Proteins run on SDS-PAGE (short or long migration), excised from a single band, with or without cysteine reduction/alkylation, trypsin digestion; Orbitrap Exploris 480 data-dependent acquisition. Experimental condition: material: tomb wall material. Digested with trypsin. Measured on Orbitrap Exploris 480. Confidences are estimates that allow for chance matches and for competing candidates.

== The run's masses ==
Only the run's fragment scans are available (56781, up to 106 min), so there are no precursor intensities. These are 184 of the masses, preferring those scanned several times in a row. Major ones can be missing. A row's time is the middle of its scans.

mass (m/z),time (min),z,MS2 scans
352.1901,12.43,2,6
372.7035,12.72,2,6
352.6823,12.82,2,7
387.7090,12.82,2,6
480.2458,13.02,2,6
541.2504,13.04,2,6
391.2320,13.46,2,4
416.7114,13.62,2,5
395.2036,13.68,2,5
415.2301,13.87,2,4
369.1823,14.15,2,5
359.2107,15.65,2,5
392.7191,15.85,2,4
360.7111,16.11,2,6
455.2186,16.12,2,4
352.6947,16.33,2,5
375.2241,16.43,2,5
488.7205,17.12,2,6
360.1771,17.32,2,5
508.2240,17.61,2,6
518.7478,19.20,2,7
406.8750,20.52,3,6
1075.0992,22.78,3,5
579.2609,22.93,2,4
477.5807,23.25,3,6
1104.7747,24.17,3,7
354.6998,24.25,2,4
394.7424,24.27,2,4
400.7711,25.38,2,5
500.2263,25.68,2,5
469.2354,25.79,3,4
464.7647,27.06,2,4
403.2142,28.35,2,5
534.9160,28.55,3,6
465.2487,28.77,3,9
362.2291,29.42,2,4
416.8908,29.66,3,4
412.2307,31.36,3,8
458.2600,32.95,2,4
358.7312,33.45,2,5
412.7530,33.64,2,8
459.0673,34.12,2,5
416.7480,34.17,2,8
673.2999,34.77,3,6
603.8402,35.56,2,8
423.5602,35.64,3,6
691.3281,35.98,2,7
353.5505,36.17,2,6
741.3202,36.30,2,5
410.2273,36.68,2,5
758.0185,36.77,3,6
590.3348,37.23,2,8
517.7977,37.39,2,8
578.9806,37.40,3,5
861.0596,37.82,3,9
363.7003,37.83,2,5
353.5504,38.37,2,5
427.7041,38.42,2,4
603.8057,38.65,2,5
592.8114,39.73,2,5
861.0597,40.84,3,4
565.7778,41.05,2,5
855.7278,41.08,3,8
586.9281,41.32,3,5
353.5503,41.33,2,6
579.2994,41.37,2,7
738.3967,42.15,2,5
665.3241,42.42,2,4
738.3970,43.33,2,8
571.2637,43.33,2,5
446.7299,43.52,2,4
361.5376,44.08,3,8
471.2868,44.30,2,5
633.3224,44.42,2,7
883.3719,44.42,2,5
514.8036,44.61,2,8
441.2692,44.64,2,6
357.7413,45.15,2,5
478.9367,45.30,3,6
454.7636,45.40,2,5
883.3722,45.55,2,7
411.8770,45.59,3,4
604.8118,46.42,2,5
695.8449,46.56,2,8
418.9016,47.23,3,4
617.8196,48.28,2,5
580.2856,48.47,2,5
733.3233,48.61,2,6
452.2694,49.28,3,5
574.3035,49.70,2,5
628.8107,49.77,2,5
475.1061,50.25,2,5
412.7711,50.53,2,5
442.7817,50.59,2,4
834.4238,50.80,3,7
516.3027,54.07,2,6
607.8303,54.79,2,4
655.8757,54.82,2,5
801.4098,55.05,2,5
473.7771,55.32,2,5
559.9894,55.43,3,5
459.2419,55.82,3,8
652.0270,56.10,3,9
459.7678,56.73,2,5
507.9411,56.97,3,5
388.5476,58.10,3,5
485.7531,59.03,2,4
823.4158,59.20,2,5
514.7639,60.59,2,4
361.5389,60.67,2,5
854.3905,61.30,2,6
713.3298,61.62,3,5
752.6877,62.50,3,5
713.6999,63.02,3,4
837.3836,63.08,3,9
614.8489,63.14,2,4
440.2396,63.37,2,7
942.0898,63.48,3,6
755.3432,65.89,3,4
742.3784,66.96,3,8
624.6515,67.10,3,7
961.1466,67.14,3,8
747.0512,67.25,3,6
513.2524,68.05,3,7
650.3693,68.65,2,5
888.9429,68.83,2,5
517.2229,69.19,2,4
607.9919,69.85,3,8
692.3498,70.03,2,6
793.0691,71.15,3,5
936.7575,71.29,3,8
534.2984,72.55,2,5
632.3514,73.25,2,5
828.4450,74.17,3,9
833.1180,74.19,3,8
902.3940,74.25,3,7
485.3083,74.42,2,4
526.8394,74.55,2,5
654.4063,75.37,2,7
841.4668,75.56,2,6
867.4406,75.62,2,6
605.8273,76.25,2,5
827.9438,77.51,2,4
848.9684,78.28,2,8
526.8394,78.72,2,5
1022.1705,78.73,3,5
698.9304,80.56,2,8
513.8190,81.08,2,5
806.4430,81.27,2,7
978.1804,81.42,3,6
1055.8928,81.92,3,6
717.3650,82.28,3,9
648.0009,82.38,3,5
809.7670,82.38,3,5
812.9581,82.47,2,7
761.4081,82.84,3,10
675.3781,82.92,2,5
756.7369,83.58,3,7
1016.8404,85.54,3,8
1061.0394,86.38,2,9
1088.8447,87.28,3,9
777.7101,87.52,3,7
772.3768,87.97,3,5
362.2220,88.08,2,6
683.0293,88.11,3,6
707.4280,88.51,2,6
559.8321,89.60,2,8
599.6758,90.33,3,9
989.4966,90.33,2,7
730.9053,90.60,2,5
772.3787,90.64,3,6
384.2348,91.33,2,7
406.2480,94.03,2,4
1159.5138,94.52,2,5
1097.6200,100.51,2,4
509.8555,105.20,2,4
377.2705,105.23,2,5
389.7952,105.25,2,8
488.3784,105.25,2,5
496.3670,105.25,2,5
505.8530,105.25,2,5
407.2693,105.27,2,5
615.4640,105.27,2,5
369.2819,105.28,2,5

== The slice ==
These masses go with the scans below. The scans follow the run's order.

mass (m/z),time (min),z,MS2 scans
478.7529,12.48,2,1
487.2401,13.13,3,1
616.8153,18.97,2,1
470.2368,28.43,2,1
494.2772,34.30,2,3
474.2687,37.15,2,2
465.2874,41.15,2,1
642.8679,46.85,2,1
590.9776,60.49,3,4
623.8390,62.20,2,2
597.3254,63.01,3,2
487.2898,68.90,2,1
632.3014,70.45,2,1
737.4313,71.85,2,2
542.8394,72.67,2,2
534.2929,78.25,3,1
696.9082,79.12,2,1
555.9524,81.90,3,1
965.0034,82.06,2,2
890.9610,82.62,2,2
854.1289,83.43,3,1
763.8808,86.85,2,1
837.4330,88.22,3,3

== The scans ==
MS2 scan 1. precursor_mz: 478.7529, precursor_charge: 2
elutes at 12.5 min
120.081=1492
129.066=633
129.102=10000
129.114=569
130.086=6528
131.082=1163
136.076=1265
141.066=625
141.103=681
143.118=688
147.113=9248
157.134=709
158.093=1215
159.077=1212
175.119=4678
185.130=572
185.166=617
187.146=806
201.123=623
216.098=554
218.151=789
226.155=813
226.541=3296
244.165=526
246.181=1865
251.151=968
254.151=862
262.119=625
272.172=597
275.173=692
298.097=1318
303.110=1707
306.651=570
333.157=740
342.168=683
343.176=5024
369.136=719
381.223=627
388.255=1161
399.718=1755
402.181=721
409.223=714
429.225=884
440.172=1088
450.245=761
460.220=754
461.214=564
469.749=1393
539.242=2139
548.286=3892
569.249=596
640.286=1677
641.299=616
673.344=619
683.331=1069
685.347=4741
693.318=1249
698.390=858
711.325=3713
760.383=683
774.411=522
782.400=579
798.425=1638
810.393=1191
Proposed peptides: {"GTLHC(cam)AAVK": "99%"}
Matched peaks:
129.102: y1-H2O
147.113: y1
130.086: y1-NH3
343.176: y6²⁺
685.347: y6
548.286: y5
711.325: b7
246.181: y2
399.718: y7²⁺
303.110: int C(cam)AA
640.286: b6
798.425: y7
469.749: precursor-H2O²⁺
298.097: int HC(cam)
693.318: b7-H2O
159.077: b2
810.393: b8
131.082: a2
388.255: y4
440.172: int HC(cam)AA
683.331: a7
251.151: int LH
254.151: b3-H2O
450.245: y8²⁺
402.181: int C(cam)AAV
369.136: int HC(cam)A
409.223: b4
381.223: a4
141.066: b2-H2O
569.249: b5
782.400: a8
244.165: a3

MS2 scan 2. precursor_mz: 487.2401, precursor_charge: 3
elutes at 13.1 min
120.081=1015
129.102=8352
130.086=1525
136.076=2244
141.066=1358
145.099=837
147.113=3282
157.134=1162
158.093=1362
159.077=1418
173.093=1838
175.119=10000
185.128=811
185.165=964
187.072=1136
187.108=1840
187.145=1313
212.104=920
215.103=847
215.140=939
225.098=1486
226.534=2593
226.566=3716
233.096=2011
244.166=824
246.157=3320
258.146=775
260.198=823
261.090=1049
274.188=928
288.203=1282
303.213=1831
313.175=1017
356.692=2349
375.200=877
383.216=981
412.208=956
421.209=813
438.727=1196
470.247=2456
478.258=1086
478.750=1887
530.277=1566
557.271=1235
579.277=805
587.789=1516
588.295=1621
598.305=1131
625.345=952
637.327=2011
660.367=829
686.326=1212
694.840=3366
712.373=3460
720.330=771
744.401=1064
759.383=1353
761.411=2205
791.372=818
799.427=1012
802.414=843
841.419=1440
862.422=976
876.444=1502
Proposed peptides: {"ADVDRYAAQSHAR": "99%"}
Matched peaks:
175.119: y1
694.840: y12²⁺
246.157: y2
470.247: y4
136.076: immonium Y
637.327: y11²⁺
588.295: y10²⁺ 13C
530.277: y9²⁺
587.789: y10²⁺
159.077: a2
158.093: y1-NH3
557.271: b5
686.326: y12-NH3²⁺
187.072: b2
598.305: y5
383.216: y3
791.372: b7
579.277: y10-NH3²⁺
258.146: a3
720.330: b6

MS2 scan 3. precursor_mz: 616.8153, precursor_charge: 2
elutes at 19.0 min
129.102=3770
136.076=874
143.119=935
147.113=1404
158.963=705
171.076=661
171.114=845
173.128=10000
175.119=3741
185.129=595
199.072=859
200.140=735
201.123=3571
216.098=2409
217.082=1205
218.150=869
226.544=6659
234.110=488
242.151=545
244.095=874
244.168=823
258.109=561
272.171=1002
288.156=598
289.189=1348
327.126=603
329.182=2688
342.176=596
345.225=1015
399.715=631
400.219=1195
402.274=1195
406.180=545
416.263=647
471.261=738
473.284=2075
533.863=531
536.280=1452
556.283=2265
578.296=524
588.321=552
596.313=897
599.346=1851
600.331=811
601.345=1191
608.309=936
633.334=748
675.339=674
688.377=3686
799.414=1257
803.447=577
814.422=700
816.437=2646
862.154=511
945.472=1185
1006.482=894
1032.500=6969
Proposed peptides: {"SISEQSQGAGLR": "99%"}
Matched peaks:
173.128: a2
1032.500: y10
175.119: y1
688.377: y7
201.123: b2
816.437: y8
216.098: int QS
473.284: y5
799.414: y8-NH3
217.082: int SE
601.345: y6
945.472: y9
345.225: y3
608.309: precursor-NH3²⁺
143.119: int GL-CO
199.072: int SE-H2O
171.114: int GL
416.263: y4
399.715: y8-H2O²⁺
288.156: b3
258.109: int EQ
242.151: int AGL

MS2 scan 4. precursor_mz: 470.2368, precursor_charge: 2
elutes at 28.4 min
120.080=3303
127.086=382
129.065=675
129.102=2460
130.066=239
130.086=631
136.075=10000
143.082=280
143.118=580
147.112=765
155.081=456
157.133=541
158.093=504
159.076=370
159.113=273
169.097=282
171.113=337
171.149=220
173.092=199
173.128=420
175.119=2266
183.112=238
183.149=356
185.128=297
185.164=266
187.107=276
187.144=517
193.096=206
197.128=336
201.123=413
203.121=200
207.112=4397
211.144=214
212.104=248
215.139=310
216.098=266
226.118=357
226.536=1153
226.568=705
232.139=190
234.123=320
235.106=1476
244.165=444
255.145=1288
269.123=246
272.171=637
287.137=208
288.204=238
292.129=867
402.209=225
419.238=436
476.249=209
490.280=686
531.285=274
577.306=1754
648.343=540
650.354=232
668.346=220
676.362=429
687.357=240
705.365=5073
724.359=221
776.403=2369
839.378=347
Proposed peptides: {"YAGASAFPR": "99%"}
Matched peaks:
136.075: immonium Y
705.365: y7
207.112: a2
120.080: immonium F
776.403: y8
175.119: y1
577.306: y5
235.106: b2
255.145: y2-NH3
292.129: b3
490.280: y4
129.065: int AG
272.171: y2
648.343: y6
158.093: y1-NH3
419.238: y3
159.076: int AS
216.098: int GAS
687.357: y7-H2O
402.209: y3-NH3

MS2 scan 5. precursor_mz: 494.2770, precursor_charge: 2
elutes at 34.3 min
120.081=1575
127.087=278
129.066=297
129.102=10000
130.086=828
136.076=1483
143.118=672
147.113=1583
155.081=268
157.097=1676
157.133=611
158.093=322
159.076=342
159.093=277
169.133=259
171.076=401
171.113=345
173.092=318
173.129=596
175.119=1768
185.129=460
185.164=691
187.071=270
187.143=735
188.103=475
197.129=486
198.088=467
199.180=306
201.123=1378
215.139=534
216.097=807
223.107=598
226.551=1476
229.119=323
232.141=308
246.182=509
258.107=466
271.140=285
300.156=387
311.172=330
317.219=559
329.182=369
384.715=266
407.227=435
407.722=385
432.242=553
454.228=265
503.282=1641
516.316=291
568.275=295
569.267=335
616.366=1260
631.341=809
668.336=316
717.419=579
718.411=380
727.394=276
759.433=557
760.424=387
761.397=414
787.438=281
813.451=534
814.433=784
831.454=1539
Proposed peptides: {"GVNTLADAVK": "99%"}
Matched peaks:
129.102: a2
157.097: b2
503.282: y5
147.113: y1
831.454: y8
616.366: y6
130.086: y1-NH3
216.097: int NT
814.433: y8-NH3
187.143: int TL-CO
143.118: int AV-CO
157.133: int LA-CO
717.419: y7
317.219: y3
432.242: y4
813.451: y8-H2O
215.139: int TL
246.182: y2
197.129: int TL-H2O
188.103: int NT-CO
198.088: int NT-H2O
258.107: int ADA
185.129: int LA
407.227: y8-H2O²⁺
300.156: int LAD
407.722: y8-NH3²⁺
329.182: int NTL
171.113: int AV
159.076: int AD-CO
311.172: int NTL-H2O
271.140: b3
187.071: int AD

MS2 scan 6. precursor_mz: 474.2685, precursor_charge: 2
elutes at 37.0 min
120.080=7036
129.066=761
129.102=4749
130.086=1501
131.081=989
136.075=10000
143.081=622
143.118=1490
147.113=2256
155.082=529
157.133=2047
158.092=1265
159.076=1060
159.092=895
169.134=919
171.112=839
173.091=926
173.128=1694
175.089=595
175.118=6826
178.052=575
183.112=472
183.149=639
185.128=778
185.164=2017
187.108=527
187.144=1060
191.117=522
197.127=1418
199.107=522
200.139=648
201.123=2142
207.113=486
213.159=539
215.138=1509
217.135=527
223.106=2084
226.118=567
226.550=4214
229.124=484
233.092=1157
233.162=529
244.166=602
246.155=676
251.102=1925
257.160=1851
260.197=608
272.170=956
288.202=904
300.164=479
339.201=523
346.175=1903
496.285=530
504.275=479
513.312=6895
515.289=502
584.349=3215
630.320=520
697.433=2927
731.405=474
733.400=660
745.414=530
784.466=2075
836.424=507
Proposed peptides: {"YSLAPVAAR": "99%"}
Matched peaks:
136.075: immonium Y
513.312: y5
175.118: y1
584.349: y6
697.433: y7
201.123: int SL
223.106: a2
784.466: y8
157.133: int LA-CO
251.102: b2
346.175: b3-H2O
257.160: y5²⁺
173.128: int SL-CO
143.118: int VA-CO
197.127: int PV
158.092: y1-NH3
233.092: b2-H2O
169.134: int PV-CO
171.112: int VA
185.128: int LA
246.155: y2
143.081: int AA
496.285: y5-NH3
339.201: int APVA
300.164: y3-NH3
183.112: int SL-H2O

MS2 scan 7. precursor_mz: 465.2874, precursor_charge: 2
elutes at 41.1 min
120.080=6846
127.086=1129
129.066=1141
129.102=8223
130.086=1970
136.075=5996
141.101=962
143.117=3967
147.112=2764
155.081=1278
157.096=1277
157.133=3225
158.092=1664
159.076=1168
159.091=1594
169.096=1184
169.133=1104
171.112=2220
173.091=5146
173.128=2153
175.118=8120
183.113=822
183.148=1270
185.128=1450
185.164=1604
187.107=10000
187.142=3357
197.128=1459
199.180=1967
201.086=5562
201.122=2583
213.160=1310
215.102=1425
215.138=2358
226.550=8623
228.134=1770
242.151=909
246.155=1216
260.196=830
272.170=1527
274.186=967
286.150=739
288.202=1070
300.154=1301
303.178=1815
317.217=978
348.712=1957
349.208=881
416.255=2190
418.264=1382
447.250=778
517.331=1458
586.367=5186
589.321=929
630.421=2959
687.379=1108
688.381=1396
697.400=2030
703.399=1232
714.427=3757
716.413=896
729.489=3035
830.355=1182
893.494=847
Proposed peptides: {"AEVLVTGIK": "99%"}
Matched peaks:
129.102: y1-H2O
201.086: b2
173.091: a2
729.489: y7
630.421: y6
147.112: y1
201.122: y4-NH3²⁺
130.086: y1-NH3
517.331: y5
418.264: y4
300.154: b3
317.217: y3
260.196: y2

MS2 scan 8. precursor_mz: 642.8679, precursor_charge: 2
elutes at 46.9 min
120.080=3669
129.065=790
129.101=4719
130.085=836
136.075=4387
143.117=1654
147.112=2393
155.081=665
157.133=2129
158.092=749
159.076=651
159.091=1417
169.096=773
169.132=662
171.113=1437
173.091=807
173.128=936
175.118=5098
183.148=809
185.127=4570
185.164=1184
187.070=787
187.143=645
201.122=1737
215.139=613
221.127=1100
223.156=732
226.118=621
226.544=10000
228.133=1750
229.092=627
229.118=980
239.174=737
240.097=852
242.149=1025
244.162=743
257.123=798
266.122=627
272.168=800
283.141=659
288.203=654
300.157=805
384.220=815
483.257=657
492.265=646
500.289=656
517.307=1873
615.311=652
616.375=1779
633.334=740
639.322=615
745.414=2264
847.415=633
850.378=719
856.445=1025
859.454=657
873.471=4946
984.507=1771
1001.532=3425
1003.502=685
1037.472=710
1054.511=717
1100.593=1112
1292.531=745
Proposed peptides: {"LAVQQEVTQLR": "99%"}
Matched peaks:
175.118: y1
873.471: y7
185.127: b2
1001.532: y8
745.414: y6
157.133: a2
517.307: y4
616.375: y5
984.507: y8-NH3
1100.593: y9
856.445: y7-NH3
158.092: y1-NH3
288.203: y2
492.265: y8-H2O²⁺

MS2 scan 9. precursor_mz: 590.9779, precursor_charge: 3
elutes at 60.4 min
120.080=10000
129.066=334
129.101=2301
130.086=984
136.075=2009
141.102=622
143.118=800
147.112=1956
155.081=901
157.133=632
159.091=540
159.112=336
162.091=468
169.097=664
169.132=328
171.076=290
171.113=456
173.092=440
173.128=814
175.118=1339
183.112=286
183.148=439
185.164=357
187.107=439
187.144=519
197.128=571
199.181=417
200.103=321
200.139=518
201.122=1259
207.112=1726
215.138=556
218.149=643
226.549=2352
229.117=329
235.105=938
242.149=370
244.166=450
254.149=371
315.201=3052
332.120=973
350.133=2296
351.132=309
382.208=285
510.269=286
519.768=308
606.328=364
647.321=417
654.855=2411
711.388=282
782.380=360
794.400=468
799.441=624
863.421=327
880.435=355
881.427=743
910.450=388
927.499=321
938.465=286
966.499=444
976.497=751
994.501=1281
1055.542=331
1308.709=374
Proposed peptides: {"FSDLPGVQQHFSIPAK": "99%"}
Matched peaks:
120.080: immonium F
315.201: y3
654.855: y12²⁺
129.101: y1-H2O
350.133: b3
147.112: y1
207.112: a2
201.122: y2-NH3
130.086: y1-NH3
332.120: b3-H2O
235.105: b2
155.081: int PG
169.097: int PA
218.149: y2
799.441: y7
141.102: int PA-CO
200.139: y2-H2O
647.321: int PGVQQH
1308.709: y12
254.149: int PGV
606.328: y11²⁺
229.117: int DL
927.499: y8
519.768: y9-NH3²⁺
382.208: int PGVQ
711.388: y13²⁺

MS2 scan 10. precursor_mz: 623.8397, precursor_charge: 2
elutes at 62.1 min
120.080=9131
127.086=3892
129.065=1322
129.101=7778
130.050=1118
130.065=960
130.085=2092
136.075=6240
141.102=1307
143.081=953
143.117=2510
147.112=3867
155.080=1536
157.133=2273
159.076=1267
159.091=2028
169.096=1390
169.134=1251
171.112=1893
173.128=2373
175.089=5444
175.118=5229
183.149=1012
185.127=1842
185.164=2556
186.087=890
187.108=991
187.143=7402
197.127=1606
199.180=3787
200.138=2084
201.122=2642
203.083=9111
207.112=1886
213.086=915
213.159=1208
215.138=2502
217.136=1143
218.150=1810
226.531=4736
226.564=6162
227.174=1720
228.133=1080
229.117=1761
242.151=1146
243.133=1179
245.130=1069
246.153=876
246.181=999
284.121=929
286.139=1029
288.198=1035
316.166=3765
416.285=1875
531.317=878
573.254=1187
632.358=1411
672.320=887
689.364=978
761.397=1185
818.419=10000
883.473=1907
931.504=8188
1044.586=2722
Proposed peptides: {"AMILGETDGLVK": "99%"}
Matched peaks:
818.419: y8
203.083: b2
931.504: y9
129.101: y1-H2O
175.089: a2
147.112: y1
316.166: b3
1044.586: y10
130.085: y1-NH3
416.285: y4
632.358: y6
761.397: y7
286.139: int DGL
246.181: y2
531.317: y5

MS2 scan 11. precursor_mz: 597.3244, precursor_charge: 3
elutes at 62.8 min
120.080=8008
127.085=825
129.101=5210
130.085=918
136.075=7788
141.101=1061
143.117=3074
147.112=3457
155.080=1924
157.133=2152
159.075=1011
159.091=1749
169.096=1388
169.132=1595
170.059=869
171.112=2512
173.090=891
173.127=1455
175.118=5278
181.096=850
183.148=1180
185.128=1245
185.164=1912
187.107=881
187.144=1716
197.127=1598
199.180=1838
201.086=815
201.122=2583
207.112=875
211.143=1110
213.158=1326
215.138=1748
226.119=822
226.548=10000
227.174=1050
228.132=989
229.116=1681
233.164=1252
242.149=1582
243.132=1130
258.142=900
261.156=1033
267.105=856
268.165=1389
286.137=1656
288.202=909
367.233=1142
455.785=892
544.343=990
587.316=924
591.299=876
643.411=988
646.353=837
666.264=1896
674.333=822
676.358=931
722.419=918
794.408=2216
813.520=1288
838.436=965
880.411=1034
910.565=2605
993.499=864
Proposed peptides: {"EHAC(cam)VSPVPGLVIVAGGK": "90%"}
Matched peaks:
129.101: y1-H2O
147.112: y1
910.565: y10
666.264: b6-H2O
813.520: y9
880.411: b8
261.156: y3
544.343: y6
643.411: y7
130.085: y1-NH3
455.785: y10²⁺
187.107: y2-NH3
267.105: b2

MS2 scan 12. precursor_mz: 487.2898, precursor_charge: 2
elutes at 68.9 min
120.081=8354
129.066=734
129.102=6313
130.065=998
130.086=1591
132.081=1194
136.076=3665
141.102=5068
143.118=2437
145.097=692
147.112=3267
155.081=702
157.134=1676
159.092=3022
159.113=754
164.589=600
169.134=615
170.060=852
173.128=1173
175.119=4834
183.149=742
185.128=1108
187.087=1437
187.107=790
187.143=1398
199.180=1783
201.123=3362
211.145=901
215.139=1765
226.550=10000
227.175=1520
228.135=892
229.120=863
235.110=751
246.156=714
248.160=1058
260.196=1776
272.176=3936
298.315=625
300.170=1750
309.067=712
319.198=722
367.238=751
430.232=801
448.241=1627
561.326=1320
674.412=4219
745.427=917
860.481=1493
Proposed peptides: {"LWLIEATK": "98%"}
Matched peaks:
129.102: y1-H2O
674.412: y6
272.176: a2
147.112: y1
159.092: immonium W
300.170: b2
448.241: y4
130.086: y1-NH3
860.481: y7
561.326: y5
248.160: y2
430.232: y4-H2O
319.198: y3

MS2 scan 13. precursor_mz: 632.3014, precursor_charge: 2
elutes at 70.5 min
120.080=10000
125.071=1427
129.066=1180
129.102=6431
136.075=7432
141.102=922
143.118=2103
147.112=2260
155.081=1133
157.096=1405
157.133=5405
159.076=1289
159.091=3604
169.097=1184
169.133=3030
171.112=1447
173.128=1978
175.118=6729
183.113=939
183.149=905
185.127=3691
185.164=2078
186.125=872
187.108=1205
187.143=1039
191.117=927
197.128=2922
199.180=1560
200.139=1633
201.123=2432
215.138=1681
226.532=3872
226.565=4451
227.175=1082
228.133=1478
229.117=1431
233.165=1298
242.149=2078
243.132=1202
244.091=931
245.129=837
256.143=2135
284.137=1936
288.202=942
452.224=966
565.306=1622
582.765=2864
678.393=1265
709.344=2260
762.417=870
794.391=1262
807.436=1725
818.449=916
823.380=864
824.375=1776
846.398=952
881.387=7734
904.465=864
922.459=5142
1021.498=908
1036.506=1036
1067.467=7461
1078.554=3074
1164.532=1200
Proposed peptides: {"VPWGDFNC(cam)LR": "99%"}
Matched peaks:
120.080: immonium F
881.387: y7
1067.467: y8
175.118: y1
159.091: immonium W
169.133: a2
197.128: b2
582.765: y9²⁺
709.344: y5
824.375: y6
1164.532: y9
288.202: y2

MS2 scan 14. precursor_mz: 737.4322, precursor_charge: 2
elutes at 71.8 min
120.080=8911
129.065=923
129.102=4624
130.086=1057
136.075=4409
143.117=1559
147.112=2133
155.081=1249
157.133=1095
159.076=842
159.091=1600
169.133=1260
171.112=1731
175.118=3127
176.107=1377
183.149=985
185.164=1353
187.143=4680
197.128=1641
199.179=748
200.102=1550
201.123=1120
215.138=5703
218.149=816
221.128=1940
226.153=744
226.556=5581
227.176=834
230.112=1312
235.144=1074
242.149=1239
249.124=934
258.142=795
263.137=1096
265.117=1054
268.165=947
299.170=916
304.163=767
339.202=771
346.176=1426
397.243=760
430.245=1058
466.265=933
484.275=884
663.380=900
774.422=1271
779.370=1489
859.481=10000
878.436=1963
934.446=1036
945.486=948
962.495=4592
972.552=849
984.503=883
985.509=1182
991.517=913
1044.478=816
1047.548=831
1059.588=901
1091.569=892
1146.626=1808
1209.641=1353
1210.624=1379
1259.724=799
Proposed peptides: {"TLLSSIPGASVTSIK": "90%"}
Matched peaks:
859.481: y9
215.138: b2
187.143: a2
129.102: y1-H2O
147.112: y1
1146.626: y12
197.128: b2-H2O
430.245: y9²⁺
130.086: y1-NH3
268.165: int IPG
1059.588: y11
484.275: b5-H2O
972.552: y10
1259.724: y13
258.142: int ASV
339.202: int IPGA
397.243: b4-H2O

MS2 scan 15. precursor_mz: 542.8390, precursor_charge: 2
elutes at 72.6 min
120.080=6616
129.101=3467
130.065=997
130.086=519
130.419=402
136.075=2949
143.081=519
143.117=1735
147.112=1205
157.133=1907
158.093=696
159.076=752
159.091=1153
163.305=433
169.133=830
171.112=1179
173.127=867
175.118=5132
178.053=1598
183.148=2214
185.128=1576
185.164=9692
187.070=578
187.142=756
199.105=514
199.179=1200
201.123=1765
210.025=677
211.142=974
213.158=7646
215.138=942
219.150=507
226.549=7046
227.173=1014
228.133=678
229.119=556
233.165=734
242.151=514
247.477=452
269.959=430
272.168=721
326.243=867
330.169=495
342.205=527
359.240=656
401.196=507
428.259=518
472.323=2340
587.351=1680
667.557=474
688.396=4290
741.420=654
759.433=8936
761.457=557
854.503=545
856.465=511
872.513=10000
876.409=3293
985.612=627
Proposed peptides: {"VLIATDLLAR": "99%"}
Matched peaks:
872.513: y8
185.164: a2
759.433: y7
213.158: b2
175.118: y1
688.396: y6
472.323: y4
157.133: int IA-CO
201.123: int DL-CO
587.351: y5
185.128: int IA
199.179: int LI-CO
227.173: int LI
326.243: b3
158.093: y1-NH3
359.240: y3
741.420: y7-H2O
985.612: y9
229.119: int DL
854.503: y8-H2O

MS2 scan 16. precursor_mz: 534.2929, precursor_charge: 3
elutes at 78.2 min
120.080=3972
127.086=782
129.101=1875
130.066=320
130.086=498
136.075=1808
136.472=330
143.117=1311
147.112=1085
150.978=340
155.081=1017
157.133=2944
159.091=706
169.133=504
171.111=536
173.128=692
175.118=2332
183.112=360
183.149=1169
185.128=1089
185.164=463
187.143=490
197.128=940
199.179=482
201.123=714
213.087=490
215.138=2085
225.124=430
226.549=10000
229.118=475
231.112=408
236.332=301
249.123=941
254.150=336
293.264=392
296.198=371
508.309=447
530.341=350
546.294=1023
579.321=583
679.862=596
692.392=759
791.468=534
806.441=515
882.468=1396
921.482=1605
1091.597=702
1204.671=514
Proposed peptides: {"ELGPLGIDEFLNKR": "80%"}
Matched peaks:
120.080: immonium F
175.118: y1
215.138: a2
921.482: y7
546.294: y9²⁺
1091.597: y9
679.862: y12²⁺
806.441: y6
1204.671: y10
225.124: b2-H2O
530.341: y4

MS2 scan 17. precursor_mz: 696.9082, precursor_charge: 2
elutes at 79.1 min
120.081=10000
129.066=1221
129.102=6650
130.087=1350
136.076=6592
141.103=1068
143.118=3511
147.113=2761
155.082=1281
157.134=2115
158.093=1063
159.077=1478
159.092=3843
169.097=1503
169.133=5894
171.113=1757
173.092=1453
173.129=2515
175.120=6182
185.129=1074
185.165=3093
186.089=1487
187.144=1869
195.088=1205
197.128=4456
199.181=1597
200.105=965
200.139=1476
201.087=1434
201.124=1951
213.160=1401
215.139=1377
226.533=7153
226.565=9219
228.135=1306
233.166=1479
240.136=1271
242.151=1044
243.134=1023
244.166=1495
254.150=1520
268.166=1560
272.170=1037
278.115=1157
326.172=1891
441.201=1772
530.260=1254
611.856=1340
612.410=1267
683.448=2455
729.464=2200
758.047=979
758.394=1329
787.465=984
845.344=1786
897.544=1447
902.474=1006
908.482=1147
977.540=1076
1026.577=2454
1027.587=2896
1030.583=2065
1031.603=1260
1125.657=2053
Proposed peptides: {"GLPVEDVAPAALLK": "90%"}
Matched peaks:
129.102: y1-H2O
143.118: a2
1027.587: y10 13C
147.113: y1
683.448: y7
1026.577: y10
1125.657: y11
171.113: b2
268.166: b3
897.544: y9
130.087: y1-NH3
611.856: y12²⁺
612.410: y6

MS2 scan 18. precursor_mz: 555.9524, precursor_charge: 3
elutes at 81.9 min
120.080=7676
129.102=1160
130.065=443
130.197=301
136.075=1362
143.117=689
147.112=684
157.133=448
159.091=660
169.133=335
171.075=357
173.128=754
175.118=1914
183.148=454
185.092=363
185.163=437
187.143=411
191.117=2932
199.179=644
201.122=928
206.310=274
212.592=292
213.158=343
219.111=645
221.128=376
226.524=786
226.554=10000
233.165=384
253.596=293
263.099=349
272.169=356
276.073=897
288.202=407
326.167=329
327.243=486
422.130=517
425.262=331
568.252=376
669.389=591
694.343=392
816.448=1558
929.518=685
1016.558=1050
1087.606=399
Proposed peptides: {"AFDGSTASLFLMHIR": "99%"}
Matched peaks:
120.080: immonium F
191.117: a2
175.118: y1
816.448: y6
1016.558: y8
929.518: y7
219.111: b2
669.389: y5
288.202: y2
1087.606: y9
425.262: y3

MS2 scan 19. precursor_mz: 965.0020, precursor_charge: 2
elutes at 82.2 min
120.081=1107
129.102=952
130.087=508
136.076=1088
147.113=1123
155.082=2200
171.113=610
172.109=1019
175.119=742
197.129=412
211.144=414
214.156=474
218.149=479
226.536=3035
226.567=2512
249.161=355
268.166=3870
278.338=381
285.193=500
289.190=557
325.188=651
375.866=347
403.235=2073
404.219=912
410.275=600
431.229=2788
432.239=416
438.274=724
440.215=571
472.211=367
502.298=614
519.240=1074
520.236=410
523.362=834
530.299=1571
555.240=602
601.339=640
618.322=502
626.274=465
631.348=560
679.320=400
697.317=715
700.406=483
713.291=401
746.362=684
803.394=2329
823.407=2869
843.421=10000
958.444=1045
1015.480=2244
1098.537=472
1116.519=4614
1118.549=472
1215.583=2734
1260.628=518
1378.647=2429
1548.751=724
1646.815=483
Proposed peptides: {"LGIPGLYVTGDPGAVDDAAK": "99%"}
Matched peaks:
843.421: y9
1116.519: y12
268.166: int GIP
823.407: y17²⁺
431.229: int PGLY
1215.583: y13
1378.647: y14
1015.480: y11
155.082: int PG
530.299: int PGLYV
147.113: y1
136.076: immonium Y
519.240: y5
958.444: y10
129.102: y1-H2O
404.219: y4
438.274: b5
1548.751: y16
746.362: y8
325.188: int GIPG
171.113: b2
555.240: int PGAVDD
410.275: a5
440.215: int PGAVD
631.348: int PGLYVT
289.190: y3
130.087: y1-NH3
218.149: y2
211.144: int IP

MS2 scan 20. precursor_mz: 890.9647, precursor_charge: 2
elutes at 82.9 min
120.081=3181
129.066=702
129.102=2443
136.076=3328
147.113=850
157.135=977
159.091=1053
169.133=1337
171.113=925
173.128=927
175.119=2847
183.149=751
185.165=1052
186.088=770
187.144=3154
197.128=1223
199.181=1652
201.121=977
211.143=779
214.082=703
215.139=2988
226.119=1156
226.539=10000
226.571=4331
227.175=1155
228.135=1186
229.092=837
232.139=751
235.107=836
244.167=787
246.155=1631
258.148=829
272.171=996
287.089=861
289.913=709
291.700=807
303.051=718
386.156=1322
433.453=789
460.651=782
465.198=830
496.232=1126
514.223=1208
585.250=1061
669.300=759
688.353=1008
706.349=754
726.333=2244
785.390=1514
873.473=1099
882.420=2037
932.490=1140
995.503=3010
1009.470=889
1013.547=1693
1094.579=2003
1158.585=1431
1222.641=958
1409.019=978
Proposed peptides: {"TLINNMVLGVTEGYEK": "90%"}
Matched peaks:
136.076: immonium Y
187.144: a2
995.503: y9
215.139: b2
129.102: y1-H2O
726.333: y6
882.420: y8
1094.579: y10
197.128: b2-H2O
147.113: y1
258.148: y2-H2O

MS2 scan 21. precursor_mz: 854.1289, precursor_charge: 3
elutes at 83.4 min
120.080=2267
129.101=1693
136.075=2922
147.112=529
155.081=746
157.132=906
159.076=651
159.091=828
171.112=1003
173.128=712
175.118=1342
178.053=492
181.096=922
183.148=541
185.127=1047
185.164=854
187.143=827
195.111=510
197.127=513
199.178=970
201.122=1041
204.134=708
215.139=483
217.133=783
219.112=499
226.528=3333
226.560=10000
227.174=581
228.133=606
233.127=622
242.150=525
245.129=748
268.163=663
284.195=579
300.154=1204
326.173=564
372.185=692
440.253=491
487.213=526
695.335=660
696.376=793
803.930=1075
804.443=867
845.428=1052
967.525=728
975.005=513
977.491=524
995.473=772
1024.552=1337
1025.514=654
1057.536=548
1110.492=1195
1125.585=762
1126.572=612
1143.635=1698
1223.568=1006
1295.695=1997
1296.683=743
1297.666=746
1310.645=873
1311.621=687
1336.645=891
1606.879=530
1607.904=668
Proposed peptides: no reliable match

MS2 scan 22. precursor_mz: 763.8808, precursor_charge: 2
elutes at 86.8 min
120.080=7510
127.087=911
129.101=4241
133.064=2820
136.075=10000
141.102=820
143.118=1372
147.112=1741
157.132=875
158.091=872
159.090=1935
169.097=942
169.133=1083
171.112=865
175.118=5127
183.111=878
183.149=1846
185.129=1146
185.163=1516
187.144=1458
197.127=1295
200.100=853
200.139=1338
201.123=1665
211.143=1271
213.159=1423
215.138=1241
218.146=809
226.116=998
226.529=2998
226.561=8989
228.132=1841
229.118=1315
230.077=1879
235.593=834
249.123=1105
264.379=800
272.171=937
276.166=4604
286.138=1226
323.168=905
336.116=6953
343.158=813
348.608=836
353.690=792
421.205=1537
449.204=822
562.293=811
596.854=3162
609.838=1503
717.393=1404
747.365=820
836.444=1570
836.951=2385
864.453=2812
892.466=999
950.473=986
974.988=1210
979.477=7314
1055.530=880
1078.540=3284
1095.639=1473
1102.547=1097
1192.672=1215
Proposed peptides: {"YGDLVDFNVLDTR": "99%"}
Matched peaks:
136.075: immonium Y
120.080: immonium F
979.477: y8
336.116: b3
175.118: y1
276.166: y2
1078.540: y9
864.453: y7
421.205: a4
717.393: y6
286.138: int GDL
158.091: y1-NH3
449.204: b4

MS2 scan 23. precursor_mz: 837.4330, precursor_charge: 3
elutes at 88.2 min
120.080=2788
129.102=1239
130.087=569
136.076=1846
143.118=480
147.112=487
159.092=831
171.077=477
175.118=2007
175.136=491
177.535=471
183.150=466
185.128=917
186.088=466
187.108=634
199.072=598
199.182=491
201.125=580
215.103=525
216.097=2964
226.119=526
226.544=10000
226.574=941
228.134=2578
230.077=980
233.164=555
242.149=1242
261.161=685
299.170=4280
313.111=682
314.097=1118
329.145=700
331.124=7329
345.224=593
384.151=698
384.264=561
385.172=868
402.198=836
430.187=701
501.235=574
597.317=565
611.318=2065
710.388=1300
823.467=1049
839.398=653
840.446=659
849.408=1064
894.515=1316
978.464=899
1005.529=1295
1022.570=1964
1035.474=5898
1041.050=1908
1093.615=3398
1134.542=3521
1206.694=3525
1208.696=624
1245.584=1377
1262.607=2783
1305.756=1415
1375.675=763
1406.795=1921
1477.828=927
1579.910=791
Proposed peptides: {"TNDVAGDGTTTATVLAQALVHEGLR": "99%"}
Matched peaks:
331.124: b3
1206.694: y11
1093.615: y10
216.097: b2
611.318: y5
175.118: y1
1022.570: y9
1406.795: y13
1041.050: y21²⁺
1305.756: y12
894.515: y8
710.388: y6
1005.529: y20²⁺
314.097: b3-NH3
823.467: y7
230.077: int GDG
1477.828: y14
402.198: a4
430.187: b4
329.145: int NDV
313.111: b3-H2O
199.072: b2-NH3
345.224: y3
501.235: b5
Another precursor seems to contribute: LNAIQVGETAEEMLR, 2+, precursor 837.43. Ions: b2 228.134, b3 299.170, y7 849.408, y9 1035.474, y10 1134.542, y11 1262.607, y12 1375.675

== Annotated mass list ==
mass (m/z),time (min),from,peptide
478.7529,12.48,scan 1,GTLHC(cam)AAVK
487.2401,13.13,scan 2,ADVDRYAAQSHAR
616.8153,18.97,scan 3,SISEQSQGAGLR
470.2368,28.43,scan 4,YAGASAFPR
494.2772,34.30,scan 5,GVNTLADAVK
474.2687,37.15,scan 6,YSLAPVAAR
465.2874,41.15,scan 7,AEVLVTGIK
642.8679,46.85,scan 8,LAVQQEVTQLR
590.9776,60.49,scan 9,FSDLPGVQQHFSIPAK
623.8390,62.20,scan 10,AMILGETDGLVK
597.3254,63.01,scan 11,EHAC(cam)VSPVPGLVIVAGGK
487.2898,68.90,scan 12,LWLIEATK
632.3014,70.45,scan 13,VPWGDFNC(cam)LR
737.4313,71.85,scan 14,TLLSSIPGASVTSIK
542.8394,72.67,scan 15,VLIATDLLAR
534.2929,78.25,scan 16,ELGPLGIDEFLNKR (uncertain)
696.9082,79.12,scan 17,GLPVEDVAPAALLK
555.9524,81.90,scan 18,AFDGSTASLFLMHIR
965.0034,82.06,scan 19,LGIPGLYVTGDPGAVDDAAK
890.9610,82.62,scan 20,TLINNMVLGVTEGYEK
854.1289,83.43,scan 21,unassigned
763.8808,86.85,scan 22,YGDLVDFNVLDTR
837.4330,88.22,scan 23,TNDVAGDGTTTATVLAQALVHEGLR